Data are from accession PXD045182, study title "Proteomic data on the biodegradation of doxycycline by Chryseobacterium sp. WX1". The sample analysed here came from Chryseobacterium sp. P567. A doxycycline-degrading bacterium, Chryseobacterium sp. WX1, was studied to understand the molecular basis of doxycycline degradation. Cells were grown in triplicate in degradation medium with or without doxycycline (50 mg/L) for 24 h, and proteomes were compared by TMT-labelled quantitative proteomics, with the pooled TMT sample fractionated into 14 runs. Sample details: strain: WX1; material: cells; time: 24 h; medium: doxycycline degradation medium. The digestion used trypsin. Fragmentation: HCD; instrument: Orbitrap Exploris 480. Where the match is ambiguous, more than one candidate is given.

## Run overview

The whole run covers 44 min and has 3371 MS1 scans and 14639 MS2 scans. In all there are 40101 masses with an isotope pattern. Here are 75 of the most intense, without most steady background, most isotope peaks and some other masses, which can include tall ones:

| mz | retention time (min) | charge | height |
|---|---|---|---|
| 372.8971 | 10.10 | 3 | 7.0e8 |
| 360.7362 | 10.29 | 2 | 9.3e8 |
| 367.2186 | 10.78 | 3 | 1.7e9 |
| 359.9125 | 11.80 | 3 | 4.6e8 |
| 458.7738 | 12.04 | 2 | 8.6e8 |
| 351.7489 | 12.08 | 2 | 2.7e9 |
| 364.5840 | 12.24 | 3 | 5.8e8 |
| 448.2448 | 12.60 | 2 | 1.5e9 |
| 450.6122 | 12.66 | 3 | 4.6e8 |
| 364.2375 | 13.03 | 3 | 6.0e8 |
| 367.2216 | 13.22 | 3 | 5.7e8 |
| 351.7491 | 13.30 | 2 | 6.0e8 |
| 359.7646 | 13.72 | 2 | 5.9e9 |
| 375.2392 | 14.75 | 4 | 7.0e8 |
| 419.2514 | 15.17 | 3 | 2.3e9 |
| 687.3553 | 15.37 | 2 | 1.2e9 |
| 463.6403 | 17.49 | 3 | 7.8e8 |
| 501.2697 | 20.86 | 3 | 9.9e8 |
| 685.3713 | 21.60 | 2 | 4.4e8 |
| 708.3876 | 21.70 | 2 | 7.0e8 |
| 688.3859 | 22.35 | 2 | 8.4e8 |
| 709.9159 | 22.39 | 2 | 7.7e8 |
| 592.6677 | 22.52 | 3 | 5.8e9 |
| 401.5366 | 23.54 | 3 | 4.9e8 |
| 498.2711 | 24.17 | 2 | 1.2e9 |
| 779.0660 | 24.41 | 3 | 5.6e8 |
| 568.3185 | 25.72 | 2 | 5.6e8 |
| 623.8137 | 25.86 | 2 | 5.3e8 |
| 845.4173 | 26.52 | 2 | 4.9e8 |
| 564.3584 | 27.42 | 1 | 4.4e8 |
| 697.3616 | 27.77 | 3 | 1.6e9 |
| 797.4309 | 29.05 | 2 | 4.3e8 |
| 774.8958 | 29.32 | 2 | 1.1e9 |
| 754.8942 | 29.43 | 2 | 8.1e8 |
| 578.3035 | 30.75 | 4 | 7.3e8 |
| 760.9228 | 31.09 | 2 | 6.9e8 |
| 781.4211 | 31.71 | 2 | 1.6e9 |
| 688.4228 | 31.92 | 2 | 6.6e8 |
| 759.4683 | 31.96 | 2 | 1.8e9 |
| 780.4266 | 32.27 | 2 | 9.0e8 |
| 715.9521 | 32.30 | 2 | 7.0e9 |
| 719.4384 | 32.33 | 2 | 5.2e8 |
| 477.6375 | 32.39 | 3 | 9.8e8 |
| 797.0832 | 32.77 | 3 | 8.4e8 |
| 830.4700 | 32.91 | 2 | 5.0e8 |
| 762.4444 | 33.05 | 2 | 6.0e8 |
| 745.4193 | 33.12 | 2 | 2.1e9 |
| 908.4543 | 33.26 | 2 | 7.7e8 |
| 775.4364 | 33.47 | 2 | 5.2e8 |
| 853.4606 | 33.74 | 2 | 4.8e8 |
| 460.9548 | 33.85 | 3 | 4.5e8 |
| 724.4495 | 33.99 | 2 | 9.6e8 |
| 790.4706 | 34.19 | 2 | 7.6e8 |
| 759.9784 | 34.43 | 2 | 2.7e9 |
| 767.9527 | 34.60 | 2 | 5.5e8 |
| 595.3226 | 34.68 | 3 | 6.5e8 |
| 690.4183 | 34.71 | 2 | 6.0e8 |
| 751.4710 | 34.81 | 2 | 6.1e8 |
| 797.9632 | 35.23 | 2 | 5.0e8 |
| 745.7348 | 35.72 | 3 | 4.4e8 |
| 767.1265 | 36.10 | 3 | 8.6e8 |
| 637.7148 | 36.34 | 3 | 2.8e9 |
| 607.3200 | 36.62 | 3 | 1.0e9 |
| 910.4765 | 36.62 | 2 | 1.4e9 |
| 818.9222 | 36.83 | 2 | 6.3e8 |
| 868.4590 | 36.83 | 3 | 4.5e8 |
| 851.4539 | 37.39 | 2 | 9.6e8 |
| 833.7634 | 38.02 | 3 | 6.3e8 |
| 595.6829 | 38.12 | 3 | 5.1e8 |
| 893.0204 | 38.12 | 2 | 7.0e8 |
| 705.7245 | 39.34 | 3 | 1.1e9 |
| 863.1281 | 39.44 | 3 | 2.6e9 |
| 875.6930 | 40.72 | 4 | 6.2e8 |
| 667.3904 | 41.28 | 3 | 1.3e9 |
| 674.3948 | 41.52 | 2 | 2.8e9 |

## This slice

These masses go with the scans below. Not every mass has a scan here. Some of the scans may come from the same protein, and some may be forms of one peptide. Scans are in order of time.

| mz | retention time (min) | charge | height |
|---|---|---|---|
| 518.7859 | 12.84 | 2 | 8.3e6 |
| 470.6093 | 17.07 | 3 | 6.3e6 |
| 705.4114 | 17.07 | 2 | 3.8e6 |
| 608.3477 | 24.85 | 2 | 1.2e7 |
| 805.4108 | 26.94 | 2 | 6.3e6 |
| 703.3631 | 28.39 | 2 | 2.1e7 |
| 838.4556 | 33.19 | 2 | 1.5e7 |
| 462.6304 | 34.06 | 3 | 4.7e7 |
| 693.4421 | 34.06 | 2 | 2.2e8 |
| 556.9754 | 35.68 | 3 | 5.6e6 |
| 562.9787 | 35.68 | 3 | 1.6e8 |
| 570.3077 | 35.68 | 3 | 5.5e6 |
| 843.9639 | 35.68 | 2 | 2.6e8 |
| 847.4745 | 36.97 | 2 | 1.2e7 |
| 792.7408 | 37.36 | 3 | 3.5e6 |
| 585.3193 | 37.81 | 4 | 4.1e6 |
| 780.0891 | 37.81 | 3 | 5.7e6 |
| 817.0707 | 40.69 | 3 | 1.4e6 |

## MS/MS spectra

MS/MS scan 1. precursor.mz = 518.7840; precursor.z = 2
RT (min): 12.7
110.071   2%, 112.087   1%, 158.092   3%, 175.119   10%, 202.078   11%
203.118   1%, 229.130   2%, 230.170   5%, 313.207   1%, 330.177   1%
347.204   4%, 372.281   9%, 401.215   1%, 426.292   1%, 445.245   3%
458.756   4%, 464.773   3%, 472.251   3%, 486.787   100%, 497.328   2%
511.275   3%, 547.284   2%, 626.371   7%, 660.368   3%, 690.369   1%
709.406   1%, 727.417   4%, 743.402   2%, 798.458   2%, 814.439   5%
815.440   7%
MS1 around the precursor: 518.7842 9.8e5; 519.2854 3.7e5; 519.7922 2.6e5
First choice: [TMT6plex]-M[Oxidation]IAETAR - 0.90
Protein: Cyclohexane-1-carbonyl-CoA dehydrogenase (AOB46_12260, A0A0N0ZWH3, Chryseobacterium indologenes)
Peak annotations: 175.119 y1; 347.204 y3; 547.284 y5; 660.368 y6; 690.369 b4; 158.092 y1-NH3; 229.130 y2-NH3; 330.177 y3-NH3; 426.292 b2-CH4SO; 497.328 b3-CH4SO; 626.371 b4-CH4SO; 727.417 b5-CH4SO; 798.458 b6-CH4SO; 486.787 parent-CH4SO^2; 112.087 immonium R-NH3; 230.170 cleaved tag

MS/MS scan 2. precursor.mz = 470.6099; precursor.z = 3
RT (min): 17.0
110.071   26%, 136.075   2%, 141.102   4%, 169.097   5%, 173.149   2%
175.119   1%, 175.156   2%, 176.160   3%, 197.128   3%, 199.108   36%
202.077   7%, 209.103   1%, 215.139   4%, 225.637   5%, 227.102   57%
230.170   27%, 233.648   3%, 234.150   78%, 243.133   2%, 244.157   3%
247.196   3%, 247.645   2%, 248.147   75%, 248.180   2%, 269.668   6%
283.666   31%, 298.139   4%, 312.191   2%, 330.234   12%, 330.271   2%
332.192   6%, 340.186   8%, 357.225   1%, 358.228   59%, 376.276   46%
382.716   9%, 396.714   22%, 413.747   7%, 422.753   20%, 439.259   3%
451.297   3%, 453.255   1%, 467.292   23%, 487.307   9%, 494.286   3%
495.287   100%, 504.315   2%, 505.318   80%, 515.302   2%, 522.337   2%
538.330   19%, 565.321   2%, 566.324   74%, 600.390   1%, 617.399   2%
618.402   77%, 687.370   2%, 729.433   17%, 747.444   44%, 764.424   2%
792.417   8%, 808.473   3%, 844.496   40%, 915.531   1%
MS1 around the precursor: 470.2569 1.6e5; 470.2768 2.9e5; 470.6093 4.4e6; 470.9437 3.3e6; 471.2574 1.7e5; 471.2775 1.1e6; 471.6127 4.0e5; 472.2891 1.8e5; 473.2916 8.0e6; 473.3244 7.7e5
First choice: [TMT6plex]-QHAPEIEK[TMT6plex] - 0.99
Protein: NifU family protein (AOB46_17675, A0A0N1KRZ3, Chryseobacterium indologenes)
Peak annotations: 376.276 y1; 505.318 y2; 618.402 y3; 747.444 y4; 844.496 y5; 422.753 y5^2; 915.531 y6; 358.228 b1; 495.287 b2; 248.147 b2^2; 566.324 b3; 283.666 b3^2; 332.192 b4^2; 792.417 b5; 396.714 b5^2; 453.255 b6^2; 487.307 y2-H2O; 244.157 y2-H2O^2; 600.390 y3-H2O; 729.433 y4-H2O; 413.747 y5-H2O^2; 330.234 a1; 467.292 a2; 538.330 a3; 764.424 a5; 141.102 int. AP-CO; 169.097 int. AP; 199.108 int. PE-CO; 209.103 int. HA; 215.139 int. EI-CO; 227.102 int. PE; 243.133 int. EI; 298.139 int. APE; 340.186 int. PEI; 110.071 immonium H; 230.170 cleaved tag

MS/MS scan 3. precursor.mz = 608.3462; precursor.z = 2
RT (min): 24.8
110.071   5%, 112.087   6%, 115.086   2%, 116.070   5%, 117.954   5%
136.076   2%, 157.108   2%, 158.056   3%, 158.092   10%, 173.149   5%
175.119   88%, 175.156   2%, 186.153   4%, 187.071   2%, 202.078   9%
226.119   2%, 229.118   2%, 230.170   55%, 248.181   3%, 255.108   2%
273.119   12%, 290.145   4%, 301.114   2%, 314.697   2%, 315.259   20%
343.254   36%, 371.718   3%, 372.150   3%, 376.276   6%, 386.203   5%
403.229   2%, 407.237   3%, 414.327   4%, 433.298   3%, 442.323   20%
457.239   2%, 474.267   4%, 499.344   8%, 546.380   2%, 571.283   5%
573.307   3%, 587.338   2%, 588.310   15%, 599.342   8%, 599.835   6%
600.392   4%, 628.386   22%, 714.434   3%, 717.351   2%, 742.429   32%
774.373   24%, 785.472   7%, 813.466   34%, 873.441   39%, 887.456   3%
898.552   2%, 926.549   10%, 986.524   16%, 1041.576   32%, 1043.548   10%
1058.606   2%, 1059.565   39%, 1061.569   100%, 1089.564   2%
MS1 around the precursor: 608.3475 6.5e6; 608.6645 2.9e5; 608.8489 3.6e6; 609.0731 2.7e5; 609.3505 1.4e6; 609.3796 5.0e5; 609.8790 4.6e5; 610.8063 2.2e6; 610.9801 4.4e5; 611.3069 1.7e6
First choice: [TMT6plex]-LVGENALDR - 0.99
Protein: 4-hydroxyproline epimerase (EU348_07835, A0A411DLF8, Chryseobacterium indologenes)
Peak annotations: 175.119 y1; 290.145 y2; 403.229 y3; 474.267 y4; 588.310 y5; 717.351 y6; 774.373 y7; 873.441 y8; 343.254 b1; 442.323 b2; 499.344 b3; 628.386 b4; 742.429 b5; 813.466 b6; 926.549 b7; 1041.576 b8; 157.108 y1-H2O; 158.092 y1-NH3; 273.119 y2-NH3; 386.203 y3-NH3; 457.239 y4-NH3; 571.283 y5-NH3; 315.259 a1; 414.327 a2; 600.392 a4; 714.434 a5; 785.472 a6; 898.552 a7; 599.342 parent-H2O^2; 599.835 parent-NH3^2; 187.071 int. GE; 229.118 int. LD; 301.114 int. GEN; 372.150 int. GENA; 112.087 immonium R-NH3; 230.170 cleaved tag

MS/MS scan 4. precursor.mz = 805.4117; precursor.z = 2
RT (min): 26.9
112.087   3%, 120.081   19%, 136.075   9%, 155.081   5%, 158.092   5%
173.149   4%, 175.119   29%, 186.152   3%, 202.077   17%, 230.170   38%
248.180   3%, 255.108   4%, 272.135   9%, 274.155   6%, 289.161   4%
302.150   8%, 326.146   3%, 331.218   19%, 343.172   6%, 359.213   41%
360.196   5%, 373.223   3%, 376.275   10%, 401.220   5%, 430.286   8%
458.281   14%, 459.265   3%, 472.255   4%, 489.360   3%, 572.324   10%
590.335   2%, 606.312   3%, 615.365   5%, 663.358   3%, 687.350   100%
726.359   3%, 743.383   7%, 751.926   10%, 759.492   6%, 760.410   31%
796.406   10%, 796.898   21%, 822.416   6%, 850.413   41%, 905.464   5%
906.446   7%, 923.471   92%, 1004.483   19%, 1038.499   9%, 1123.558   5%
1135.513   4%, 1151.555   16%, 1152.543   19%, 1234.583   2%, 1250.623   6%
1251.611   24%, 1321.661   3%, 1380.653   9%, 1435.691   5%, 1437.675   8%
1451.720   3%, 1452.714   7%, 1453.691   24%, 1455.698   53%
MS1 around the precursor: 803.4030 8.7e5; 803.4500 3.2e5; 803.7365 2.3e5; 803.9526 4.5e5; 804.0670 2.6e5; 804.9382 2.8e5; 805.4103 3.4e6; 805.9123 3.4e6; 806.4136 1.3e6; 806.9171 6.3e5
First choice: [TMT6plex]-EVNDYPGFVANR - 0.99
Protein: 3-hydroxybutyryl-CoA dehydrogenase (EU348_10325, A0A411DMF8, Chryseobacterium indologenes)
Peak annotations: 175.119 y1; 289.161 y2; 360.196 y3; 459.265 y4; 663.358 y6; 760.410 y7; 923.471 y8; 1038.499 y9; 1152.543 y10; 1251.611 y11; 359.213 b1; 458.281 b2; 572.324 b3; 687.350 b4; 850.413 b5; 1004.483 b7; 1151.555 b8; 1250.623 b9; 1321.661 b10; 1435.691 b11; 158.092 y1-NH3; 272.135 y2-NH3; 343.172 y3-NH3; 743.383 y7-NH3; 906.446 y8-NH3; 1135.513 y10-NH3; 1234.583 y11-NH3; 331.218 a1; 430.286 a2; 822.416 a5; 1123.558 a8; 796.406 parent-H2O^2; 796.898 parent-NH3^2; 155.081 int. PG; 302.150 int. PGF; 401.220 int. PGFV; 472.255 int. PGFVA; 112.087 immonium R-NH3; 120.081 immonium F; 136.075 immonium Y; 230.170 cleaved tag

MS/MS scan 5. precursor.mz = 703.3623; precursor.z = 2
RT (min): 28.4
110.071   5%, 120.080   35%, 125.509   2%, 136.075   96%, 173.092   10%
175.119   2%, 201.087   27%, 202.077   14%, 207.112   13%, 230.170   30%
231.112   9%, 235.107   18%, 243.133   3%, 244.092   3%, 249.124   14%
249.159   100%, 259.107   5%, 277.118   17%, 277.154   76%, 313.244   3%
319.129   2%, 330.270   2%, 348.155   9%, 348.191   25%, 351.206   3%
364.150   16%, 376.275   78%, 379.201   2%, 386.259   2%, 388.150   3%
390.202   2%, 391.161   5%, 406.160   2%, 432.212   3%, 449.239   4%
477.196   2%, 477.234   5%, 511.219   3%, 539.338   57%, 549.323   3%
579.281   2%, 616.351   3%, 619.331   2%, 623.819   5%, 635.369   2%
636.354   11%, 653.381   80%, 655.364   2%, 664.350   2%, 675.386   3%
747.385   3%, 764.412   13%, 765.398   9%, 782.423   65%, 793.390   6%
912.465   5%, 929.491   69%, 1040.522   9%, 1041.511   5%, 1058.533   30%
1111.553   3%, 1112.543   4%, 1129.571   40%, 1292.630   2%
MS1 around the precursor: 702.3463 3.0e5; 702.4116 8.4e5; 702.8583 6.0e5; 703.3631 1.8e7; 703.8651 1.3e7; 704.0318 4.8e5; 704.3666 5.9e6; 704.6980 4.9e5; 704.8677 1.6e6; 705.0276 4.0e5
First choice: LYAEFENYK[TMT6plex] - 0.99
Protein: Protein GrpE (grpE, A0AAD0YZ20, Chryseobacterium indologenes)
Peak annotations: 376.275 y1; 539.338 y2; 653.381 y3; 782.423 y4; 929.491 y5; 1058.533 y6; 1129.571 y7; 1292.630 y8; 277.154 b2; 348.191 b3; 477.234 b4; 635.369 y3-H2O; 636.354 y3-NH3; 764.412 y4-H2O; 765.398 y4-NH3; 912.465 y5-NH3; 1040.522 y6-H2O; 1041.511 y6-NH3; 1111.553 y7-H2O; 1112.543 y7-NH3; 249.159 a2; 449.239 a4; 173.092 int. AE-CO; 201.087 int. AE; 207.112 int. YA-CO; 235.107 int. YA; 244.092 int. EN; 249.124 int. EF-CO; 259.107 int. EF-H2O; 277.118 int. EF; 348.155 int. AEF; 364.150 int. YAE; 388.150 int. EFE-H2O; 391.161 int. FEN; 406.160 int. EFE; 477.196 int. AEFE; 511.219 int. YAEF; 120.080 immonium F; 136.075 immonium Y; 230.170 cleaved tag

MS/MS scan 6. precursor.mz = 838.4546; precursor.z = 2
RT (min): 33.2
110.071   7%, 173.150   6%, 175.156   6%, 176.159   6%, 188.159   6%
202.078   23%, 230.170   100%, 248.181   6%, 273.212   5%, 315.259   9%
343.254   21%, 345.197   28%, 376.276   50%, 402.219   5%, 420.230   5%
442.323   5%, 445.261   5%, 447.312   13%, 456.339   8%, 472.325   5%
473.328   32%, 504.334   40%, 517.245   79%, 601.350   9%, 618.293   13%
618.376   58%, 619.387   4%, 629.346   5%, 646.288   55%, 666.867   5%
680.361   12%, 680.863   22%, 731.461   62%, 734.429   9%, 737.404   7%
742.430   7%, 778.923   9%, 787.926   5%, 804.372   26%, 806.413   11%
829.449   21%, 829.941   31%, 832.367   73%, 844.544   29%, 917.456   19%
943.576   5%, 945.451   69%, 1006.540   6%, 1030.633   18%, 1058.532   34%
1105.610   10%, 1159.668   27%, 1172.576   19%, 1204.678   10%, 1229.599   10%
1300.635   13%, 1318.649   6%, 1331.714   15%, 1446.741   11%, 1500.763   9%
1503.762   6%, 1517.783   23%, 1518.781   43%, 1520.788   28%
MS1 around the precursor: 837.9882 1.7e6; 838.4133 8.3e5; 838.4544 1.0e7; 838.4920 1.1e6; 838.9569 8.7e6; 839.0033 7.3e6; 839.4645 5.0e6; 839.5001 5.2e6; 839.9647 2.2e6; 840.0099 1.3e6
First choice: [TMT6plex]-DGDEWIINGAK[TMT6plex] - 0.99
Protein: Cyclohexane-1-carbonyl-CoA dehydrogenase (AOB46_12260, A0A0N0ZWH3, Chryseobacterium indologenes)
Peak annotations: 376.276 y1; 447.312 y2; 504.334 y3; 618.376 y4; 731.461 y5; 844.544 y6; 1030.633 y7; 1159.668 y8; 1331.714 y10; 345.197 b1; 402.219 b2; 517.245 b3; 646.288 b4; 832.367 b5; 945.451 b6; 1058.532 b7; 1172.576 b8; 1229.599 b9; 1300.635 b10; 601.350 y4-NH3; 618.293 a4; 804.372 a5; 917.456 a6; 829.449 parent-H2O^2; 829.941 parent-NH3^2; 230.170 cleaved tag

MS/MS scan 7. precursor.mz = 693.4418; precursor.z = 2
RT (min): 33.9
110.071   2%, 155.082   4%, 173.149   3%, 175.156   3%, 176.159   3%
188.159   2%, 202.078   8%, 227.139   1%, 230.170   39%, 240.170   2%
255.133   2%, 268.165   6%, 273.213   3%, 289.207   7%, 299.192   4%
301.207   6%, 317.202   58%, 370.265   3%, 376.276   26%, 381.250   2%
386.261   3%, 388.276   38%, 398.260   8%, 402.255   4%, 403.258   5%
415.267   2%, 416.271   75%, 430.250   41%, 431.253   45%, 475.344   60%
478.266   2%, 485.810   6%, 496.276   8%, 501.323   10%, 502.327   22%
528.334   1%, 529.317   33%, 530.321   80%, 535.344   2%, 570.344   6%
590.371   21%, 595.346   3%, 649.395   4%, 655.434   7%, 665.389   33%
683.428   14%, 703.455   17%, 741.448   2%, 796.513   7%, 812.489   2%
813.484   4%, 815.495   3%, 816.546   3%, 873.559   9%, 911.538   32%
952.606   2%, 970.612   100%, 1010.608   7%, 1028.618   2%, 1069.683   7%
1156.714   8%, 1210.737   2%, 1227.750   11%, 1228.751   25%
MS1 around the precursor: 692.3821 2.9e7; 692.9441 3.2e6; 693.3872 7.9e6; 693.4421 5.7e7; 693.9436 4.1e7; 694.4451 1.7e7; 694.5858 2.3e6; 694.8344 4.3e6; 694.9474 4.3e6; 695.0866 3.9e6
First choice: [TMT6plex]-SVPGIIDVK[TMT6plex] - 0.99
Protein: Cell division protein FtsX (EU348_08530, A0A411DLH0, Chryseobacterium indologenes)
Peak annotations: 376.276 y1; 475.344 y2; 590.371 y3; 703.455 y4; 816.546 y5; 873.559 y6; 970.612 y7; 485.810 y7^2; 1069.683 y8; 535.344 y8^2; 317.202 b1; 416.271 b2; 570.344 b4; 683.428 b5; 796.513 b6; 911.538 b7; 1010.608 b8; 952.606 y7-H2O; 398.260 b2-H2O; 289.207 a1; 388.276 a2; 655.434 a5; 155.082 int. PG; 268.165 int. PGI; 381.250 int. PGII; 496.276 int. PGIID; 595.346 int. PGIIDV; 230.170 cleaved tag

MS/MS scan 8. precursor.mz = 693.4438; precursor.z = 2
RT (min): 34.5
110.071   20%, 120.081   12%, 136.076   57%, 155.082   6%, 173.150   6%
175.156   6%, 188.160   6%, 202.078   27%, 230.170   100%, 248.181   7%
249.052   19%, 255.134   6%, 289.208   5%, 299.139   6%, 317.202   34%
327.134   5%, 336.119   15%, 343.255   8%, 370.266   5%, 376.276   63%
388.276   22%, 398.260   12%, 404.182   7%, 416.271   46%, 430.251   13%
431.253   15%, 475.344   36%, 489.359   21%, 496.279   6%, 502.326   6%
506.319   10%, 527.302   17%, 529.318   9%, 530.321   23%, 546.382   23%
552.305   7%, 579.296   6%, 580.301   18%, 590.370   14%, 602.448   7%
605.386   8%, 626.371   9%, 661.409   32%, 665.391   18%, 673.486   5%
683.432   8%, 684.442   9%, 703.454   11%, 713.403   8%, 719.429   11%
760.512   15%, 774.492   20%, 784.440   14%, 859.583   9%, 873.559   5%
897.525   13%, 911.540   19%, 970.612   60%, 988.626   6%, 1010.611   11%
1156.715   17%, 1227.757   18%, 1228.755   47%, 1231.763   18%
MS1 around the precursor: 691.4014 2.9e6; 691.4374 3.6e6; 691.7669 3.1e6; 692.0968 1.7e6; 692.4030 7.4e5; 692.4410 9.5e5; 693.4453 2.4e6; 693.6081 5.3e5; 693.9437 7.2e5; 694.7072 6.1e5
The same precursor as scan 7. Shared peaks include scan 7's b7, b8, y1, y2, y3, y4, y6 and y7.
First choice: [TMT6plex]-SVPGIIDVK[TMT6plex] - 0.99
Protein: Cell division protein FtsX (EU348_08530, A0A411DLH0, Chryseobacterium indologenes)
Peak annotations: 376.276 y1; 475.344 y2; 590.370 y3; 703.454 y4; 873.559 y6; 970.612 y7; 317.202 b1; 416.271 b2; 683.432 b5; 911.540 b7; 1010.611 b8; 398.260 b2-H2O; 289.208 a1; 388.276 a2; 684.442 parent-H2O^2; 496.279 int. PGIID; 230.170 cleaved tag

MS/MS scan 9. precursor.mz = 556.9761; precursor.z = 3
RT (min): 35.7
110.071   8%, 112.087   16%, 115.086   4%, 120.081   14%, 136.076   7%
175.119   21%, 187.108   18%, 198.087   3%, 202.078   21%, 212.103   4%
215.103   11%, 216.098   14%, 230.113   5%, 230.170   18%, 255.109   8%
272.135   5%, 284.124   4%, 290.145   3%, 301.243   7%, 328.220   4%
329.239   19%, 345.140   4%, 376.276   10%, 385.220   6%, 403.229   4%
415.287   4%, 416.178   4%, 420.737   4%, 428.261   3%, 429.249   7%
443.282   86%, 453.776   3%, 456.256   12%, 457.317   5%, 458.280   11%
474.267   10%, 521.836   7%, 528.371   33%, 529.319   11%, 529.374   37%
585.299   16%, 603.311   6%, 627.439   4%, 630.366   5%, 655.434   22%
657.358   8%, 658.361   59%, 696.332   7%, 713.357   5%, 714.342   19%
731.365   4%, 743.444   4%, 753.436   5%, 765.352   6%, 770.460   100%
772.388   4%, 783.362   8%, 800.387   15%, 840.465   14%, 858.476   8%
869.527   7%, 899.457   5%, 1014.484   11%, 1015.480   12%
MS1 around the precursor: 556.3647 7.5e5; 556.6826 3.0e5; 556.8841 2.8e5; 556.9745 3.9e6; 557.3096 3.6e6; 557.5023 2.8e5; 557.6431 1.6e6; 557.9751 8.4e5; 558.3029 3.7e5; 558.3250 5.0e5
First choice: no reliable match

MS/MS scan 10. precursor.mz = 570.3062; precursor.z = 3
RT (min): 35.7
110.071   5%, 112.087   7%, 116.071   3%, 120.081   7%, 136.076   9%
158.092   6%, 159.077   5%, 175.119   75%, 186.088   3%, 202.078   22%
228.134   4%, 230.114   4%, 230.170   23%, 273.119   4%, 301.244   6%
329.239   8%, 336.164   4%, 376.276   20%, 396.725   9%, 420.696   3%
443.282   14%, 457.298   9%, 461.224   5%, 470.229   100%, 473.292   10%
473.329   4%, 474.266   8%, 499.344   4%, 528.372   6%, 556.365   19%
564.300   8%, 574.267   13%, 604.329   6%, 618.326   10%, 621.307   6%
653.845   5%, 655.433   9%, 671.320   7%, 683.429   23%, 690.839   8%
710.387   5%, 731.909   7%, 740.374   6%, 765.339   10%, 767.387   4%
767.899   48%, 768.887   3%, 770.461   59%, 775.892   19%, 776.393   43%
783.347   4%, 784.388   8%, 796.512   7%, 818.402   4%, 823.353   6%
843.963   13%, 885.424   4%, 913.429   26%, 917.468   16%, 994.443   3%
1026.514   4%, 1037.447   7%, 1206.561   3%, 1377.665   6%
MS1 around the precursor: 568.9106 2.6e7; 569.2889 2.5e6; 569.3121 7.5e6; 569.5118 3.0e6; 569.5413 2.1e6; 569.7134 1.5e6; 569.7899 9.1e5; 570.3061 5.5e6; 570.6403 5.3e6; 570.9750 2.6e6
First choice: [TMT6plex]-VNLVDVSQEALDR + a sodium ion in place of a proton (+21.982 Da) (site open) - 0.90
Protein: 3-hydroxybutyryl-CoA dehydrogenase (EU348_10325, A0A411DMF8, Chryseobacterium indologenes)
Peak annotations: 175.119 y1; 474.266 y4; 818.402 y7; 917.468 y8; 690.839 y12^2; 329.239 b1; 443.282 b2; 556.365 b3; 655.433 b4; 158.092 y1-NH3; 273.119 y2-NH3; 1037.447 y9-NH3; 301.244 a1; 528.372 a3; 564.300 parent-H2O^3; 112.087 immonium R-NH3; 230.170 cleaved tag

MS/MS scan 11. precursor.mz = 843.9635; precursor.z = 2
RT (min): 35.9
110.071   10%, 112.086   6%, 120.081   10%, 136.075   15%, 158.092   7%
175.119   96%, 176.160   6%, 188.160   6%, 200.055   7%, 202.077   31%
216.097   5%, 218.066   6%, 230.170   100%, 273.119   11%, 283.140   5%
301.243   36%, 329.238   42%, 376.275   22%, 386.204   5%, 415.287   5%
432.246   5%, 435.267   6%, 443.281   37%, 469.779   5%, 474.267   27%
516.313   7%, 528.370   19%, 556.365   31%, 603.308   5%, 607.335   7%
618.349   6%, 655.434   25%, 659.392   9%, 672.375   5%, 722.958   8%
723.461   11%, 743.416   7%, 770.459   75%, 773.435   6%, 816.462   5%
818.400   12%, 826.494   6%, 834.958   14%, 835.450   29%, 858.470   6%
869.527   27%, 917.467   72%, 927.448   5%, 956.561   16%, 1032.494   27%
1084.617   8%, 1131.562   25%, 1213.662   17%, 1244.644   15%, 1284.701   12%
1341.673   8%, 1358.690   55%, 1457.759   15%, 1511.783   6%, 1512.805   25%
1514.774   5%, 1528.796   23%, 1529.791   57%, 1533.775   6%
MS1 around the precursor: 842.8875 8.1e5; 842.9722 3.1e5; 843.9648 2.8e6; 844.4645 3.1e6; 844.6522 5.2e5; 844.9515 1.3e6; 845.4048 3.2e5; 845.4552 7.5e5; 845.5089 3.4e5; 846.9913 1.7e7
Compared with scan 10, the neutral mass is about 21.98 Da lighter. Shared peaks include that scan's b1, b2, b3, b4, y1, y4, y7 and y8.
First choice: [TMT6plex]-VNLVDVSQEALDR - 0.99
Protein: 3-hydroxybutyryl-CoA dehydrogenase (EU348_10325, A0A411DMF8, Chryseobacterium indologenes)
Peak annotations: 175.119 y1; 474.267 y4; 603.308 y5; 818.400 y7; 917.467 y8; 1032.494 y9; 1131.562 y10; 1244.644 y11; 1358.690 y12; 329.238 b1; 443.281 b2; 556.365 b3; 655.434 b4; 770.459 b5; 869.527 b6; 956.561 b7; 1084.617 b8; 1213.662 b9; 1284.701 b10; 1512.805 b12; 158.092 y1-NH3; 273.119 y2-NH3; 386.204 y3-NH3; 1341.673 y12-NH3; 301.243 a1; 415.287 a2; 528.370 a3; 834.958 parent-H2O^2; 835.450 parent-NH3^2; 216.097 int. SQ; 112.086 immonium R-NH3; 230.170 cleaved tag

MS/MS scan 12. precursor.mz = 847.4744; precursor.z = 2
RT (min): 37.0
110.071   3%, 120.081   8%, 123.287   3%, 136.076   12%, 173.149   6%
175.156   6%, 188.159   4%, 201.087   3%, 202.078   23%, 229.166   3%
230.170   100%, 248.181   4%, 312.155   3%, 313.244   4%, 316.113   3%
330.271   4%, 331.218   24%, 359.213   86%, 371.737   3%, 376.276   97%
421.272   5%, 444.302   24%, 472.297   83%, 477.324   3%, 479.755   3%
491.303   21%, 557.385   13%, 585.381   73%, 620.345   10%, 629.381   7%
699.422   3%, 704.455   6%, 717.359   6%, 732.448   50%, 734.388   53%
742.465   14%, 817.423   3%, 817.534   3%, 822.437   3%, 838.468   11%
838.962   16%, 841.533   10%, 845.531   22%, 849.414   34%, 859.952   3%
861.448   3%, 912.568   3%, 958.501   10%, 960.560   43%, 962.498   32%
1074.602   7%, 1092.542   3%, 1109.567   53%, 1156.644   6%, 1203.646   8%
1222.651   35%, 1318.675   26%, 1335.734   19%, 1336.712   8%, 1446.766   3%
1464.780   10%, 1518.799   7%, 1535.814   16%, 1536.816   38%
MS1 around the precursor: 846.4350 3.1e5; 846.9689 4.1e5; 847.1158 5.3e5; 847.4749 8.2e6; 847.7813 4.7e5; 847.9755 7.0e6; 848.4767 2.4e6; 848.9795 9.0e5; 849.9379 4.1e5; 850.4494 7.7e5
First choice: [TMT6plex]-EIIFLDNEDK[TMT6plex] - 0.99
Protein: Uncharacterized protein (EG352_21730, A0AAD0YZF5, Chryseobacterium indologenes)
Peak annotations: 376.276 y1; 491.303 y2; 620.345 y3; 734.388 y4; 849.414 y5; 962.498 y6; 1109.567 y7; 1222.651 y8; 1335.734 y9; 359.213 b1; 472.297 b2; 585.381 b3; 732.448 b4; 845.531 b5; 960.560 b6; 1074.602 b7; 1203.646 b8; 1318.675 b9; 717.359 y4-NH3; 1092.542 y7-NH3; 331.218 a1; 444.302 a2; 557.385 a3; 704.455 a4; 817.534 a5; 838.468 parent-H2O^2; 838.962 parent-NH3^2; 120.081 immonium F; 230.170 cleaved tag

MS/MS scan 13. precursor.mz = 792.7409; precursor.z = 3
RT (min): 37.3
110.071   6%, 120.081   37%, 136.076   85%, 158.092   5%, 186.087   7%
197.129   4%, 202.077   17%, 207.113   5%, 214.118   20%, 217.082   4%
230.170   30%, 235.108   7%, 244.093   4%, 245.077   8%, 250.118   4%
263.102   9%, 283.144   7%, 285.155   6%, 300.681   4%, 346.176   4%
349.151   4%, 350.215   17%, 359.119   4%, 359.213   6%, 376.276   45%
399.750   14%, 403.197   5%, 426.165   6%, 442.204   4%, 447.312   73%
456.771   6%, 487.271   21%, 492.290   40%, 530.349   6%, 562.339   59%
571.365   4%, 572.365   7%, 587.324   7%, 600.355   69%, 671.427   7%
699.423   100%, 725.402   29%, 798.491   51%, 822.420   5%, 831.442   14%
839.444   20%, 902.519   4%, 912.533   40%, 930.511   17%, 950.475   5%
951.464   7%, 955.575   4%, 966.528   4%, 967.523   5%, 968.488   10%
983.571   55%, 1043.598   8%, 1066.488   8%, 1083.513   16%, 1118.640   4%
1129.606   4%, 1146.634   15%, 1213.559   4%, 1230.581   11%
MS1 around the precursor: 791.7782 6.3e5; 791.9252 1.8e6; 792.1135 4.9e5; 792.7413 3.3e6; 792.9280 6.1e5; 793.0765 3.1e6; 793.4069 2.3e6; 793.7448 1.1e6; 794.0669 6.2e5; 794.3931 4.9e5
First choice: [TMT6plex]-EQLVVNAYFDENYDAK[TMT6plex] - 0.99
Protein: Cell division protein FtsX (EU348_08530, A0A411DLH0, Chryseobacterium indologenes)
Peak annotations: 376.276 y1; 447.312 y2; 562.339 y3; 725.402 y4; 839.444 y5; 968.488 y6; 1083.513 y7; 1230.581 y8; 359.213 b1; 487.271 b2; 600.355 b3; 699.423 b4; 798.491 b5; 912.533 b6; 983.571 b7; 1146.634 b8; 822.420 y5-NH3; 950.475 y6-H2O; 951.464 y6-NH3; 1066.488 y7-NH3; 1213.559 y8-NH3; 1129.606 b8-NH3; 572.365 a3; 671.427 a4; 955.575 a7; 1118.640 a8; 158.092 int. NA-CO; 186.087 int. NA; 207.113 int. AY-CO; 214.118 int. VN; 217.082 int. DE-CO; 235.108 int. AY; 244.093 int. EN; 245.077 int. DE; 263.102 int. FD; 285.155 int. VNA; 349.151 int. NAY; 359.119 int. DEN; 426.165 int. YFD; 120.081 immonium F; 136.076 immonium Y; 230.170 cleaved tag

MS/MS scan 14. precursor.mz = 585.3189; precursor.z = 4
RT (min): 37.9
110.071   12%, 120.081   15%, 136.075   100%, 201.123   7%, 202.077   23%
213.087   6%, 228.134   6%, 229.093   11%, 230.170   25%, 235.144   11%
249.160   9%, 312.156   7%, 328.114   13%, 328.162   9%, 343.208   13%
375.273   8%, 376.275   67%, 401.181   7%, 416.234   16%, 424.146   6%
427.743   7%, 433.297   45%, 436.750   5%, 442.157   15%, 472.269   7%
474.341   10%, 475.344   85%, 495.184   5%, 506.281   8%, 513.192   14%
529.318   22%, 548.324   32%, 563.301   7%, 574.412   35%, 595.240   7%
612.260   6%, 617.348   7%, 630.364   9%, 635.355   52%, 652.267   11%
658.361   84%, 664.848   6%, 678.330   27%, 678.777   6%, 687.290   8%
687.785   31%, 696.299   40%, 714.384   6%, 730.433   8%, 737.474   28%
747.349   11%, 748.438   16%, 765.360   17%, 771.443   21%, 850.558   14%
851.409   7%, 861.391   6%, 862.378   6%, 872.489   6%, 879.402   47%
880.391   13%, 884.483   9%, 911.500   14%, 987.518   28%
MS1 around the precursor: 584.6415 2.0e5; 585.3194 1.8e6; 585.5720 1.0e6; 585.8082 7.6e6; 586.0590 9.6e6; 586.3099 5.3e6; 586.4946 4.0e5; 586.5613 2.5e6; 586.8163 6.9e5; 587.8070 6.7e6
First choice: [TMT6plex]-GELEITDINNVYLSN[Deamidated]GK[TMT6plex] - 0.99
Protein: Glucose-1-phosphate thymidylyltransferase (rfbA, A0A411DR41, Chryseobacterium indologenes)
Peak annotations: 376.275 y1; 433.297 y2; 548.324 y3; 635.355 y4; 748.438 y5; 911.500 y6; 416.234 b2; 529.318 b3; 658.361 b4; 771.443 b5; 872.489 b6; 987.518 b7; 617.348 y4-H2O; 730.433 y5-H2O; 630.364 a4; 201.123 int. LS; 228.134 int. IN; 229.093 int. NN; 328.162 int. NNV; 136.075 immonium Y; 230.170 cleaved tag

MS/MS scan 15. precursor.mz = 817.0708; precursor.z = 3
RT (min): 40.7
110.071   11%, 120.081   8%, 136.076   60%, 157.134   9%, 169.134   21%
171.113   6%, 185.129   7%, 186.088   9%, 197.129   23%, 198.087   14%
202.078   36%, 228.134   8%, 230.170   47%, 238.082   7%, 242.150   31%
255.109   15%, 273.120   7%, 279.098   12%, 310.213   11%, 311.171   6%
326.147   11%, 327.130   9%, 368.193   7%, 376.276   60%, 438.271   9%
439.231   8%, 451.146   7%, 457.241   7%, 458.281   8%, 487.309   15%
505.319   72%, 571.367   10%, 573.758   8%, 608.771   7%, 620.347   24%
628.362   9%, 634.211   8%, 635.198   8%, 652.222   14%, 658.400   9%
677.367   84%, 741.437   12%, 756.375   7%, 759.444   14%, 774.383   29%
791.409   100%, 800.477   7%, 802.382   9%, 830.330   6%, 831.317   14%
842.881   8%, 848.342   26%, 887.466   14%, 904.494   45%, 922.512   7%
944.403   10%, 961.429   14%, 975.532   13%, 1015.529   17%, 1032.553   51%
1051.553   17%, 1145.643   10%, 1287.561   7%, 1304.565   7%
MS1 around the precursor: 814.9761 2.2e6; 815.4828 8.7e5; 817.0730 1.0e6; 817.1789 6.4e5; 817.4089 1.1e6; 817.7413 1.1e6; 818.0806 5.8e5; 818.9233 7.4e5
First choice: [TMT6plex]-DTSM[Oxidation]WAIFSQMIDGNEK[TMT6plex] isolated at M+2 - 0.30; something unlisted - 0.70
Protein: Uncharacterized protein (EG352_21730, A0AAD0YZF5, Chryseobacterium indologenes), if the peptide is right
Peak annotations: 376.276 y1; 505.319 y2; 791.409 y5; 904.494 y6; 487.309 y2-H2O; 774.383 y5-NH3; 887.466 y6-NH3; 120.081 immonium F; 230.170 cleaved tag

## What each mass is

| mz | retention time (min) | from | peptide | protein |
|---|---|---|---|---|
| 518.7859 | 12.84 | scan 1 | [TMT6plex]-M[Oxidation]IAETAR | Cyclohexane-1-carbonyl-CoA dehydrogenase (A0A0N0ZWH3) |
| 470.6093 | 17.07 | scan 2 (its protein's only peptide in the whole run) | [TMT6plex]-QHAPEIEK[TMT6plex] | NifU family protein (A0A0N1KRZ3) (rests on one peptide) |
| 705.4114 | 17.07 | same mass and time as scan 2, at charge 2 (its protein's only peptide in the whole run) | [TMT6plex]-QHAPEIEK[TMT6plex] | NifU family protein (A0A0N1KRZ3) (rests on one peptide) |
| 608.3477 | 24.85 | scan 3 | [TMT6plex]-LVGENALDR | 4-hydroxyproline epimerase (A0A411DLF8) |
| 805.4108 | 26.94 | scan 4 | [TMT6plex]-EVNDYPGFVANR | 3-hydroxybutyryl-CoA dehydrogenase (A0A411DMF8) |
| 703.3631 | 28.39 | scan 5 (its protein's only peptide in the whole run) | LYAEFENYK[TMT6plex] | grpE (rests on one peptide) |
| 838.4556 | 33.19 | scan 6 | [TMT6plex]-DGDEWIINGAK[TMT6plex] | Cyclohexane-1-carbonyl-CoA dehydrogenase (A0A0N0ZWH3) |
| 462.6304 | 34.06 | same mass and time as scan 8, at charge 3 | [TMT6plex]-SVPGIIDVK[TMT6plex] | Cell division protein FtsX (A0A411DLH0) |
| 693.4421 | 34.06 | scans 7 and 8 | [TMT6plex]-SVPGIIDVK[TMT6plex] | Cell division protein FtsX (A0A411DLH0) |
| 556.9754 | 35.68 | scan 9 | unknown | - |
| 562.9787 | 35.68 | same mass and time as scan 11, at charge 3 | [TMT6plex]-VNLVDVSQEALDR | 3-hydroxybutyryl-CoA dehydrogenase (A0A411DMF8) |
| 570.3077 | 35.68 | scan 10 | [TMT6plex]-VNLVDVSQEALDR with a sodium ion in place of a proton (+21.982 Da) (unlocalised) | 3-hydroxybutyryl-CoA dehydrogenase (A0A411DMF8) |
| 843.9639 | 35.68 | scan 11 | [TMT6plex]-VNLVDVSQEALDR | 3-hydroxybutyryl-CoA dehydrogenase (A0A411DMF8) |
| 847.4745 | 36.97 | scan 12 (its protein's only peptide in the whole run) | [TMT6plex]-EIIFLDNEDK[TMT6plex] | Uncharacterized protein (A0AAD0YZF5) (rests on one peptide) |
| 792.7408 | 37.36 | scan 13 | [TMT6plex]-EQLVVNAYFDENYDAK[TMT6plex] | Cell division protein FtsX (A0A411DLH0) |
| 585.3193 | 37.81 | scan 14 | [TMT6plex]-GELEITDINNVYLSN[Deamidated]GK[TMT6plex] | rfbA |
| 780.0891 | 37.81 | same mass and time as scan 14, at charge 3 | [TMT6plex]-GELEITDINNVYLSN[Deamidated]GK[TMT6plex] | rfbA |
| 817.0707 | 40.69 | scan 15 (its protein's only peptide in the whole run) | [TMT6plex]-DTSM[Oxidation]WAIFSQMIDGNEK[TMT6plex] isolated at M+2 (only a guess) | Uncharacterized protein (A0AAD0YZF5), if the peptide is right (rests on one peptide) |

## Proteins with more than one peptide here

- Scans 1 and 6: 2 peptides of Cyclohexane-1-carbonyl-CoA dehydrogenase (AOB46_12260, A0A0N0ZWH3, Chryseobacterium indologenes). These scans cover residues 11-17 and 144-154 of its 379 residues.
- Scans 4, 10 and 11: 2 peptides of 3-hydroxybutyryl-CoA dehydrogenase (EU348_10325, A0A411DMF8, Chryseobacterium indologenes). These scans cover residues 28-40 and 180-191 of its 299 residues.
- Scans 7, 8 and 13: 2 peptides of Cell division protein FtsX (EU348_08530, A0A411DLH0, Chryseobacterium indologenes). These scans cover residues 50-65 and 146-154 of its 299 residues.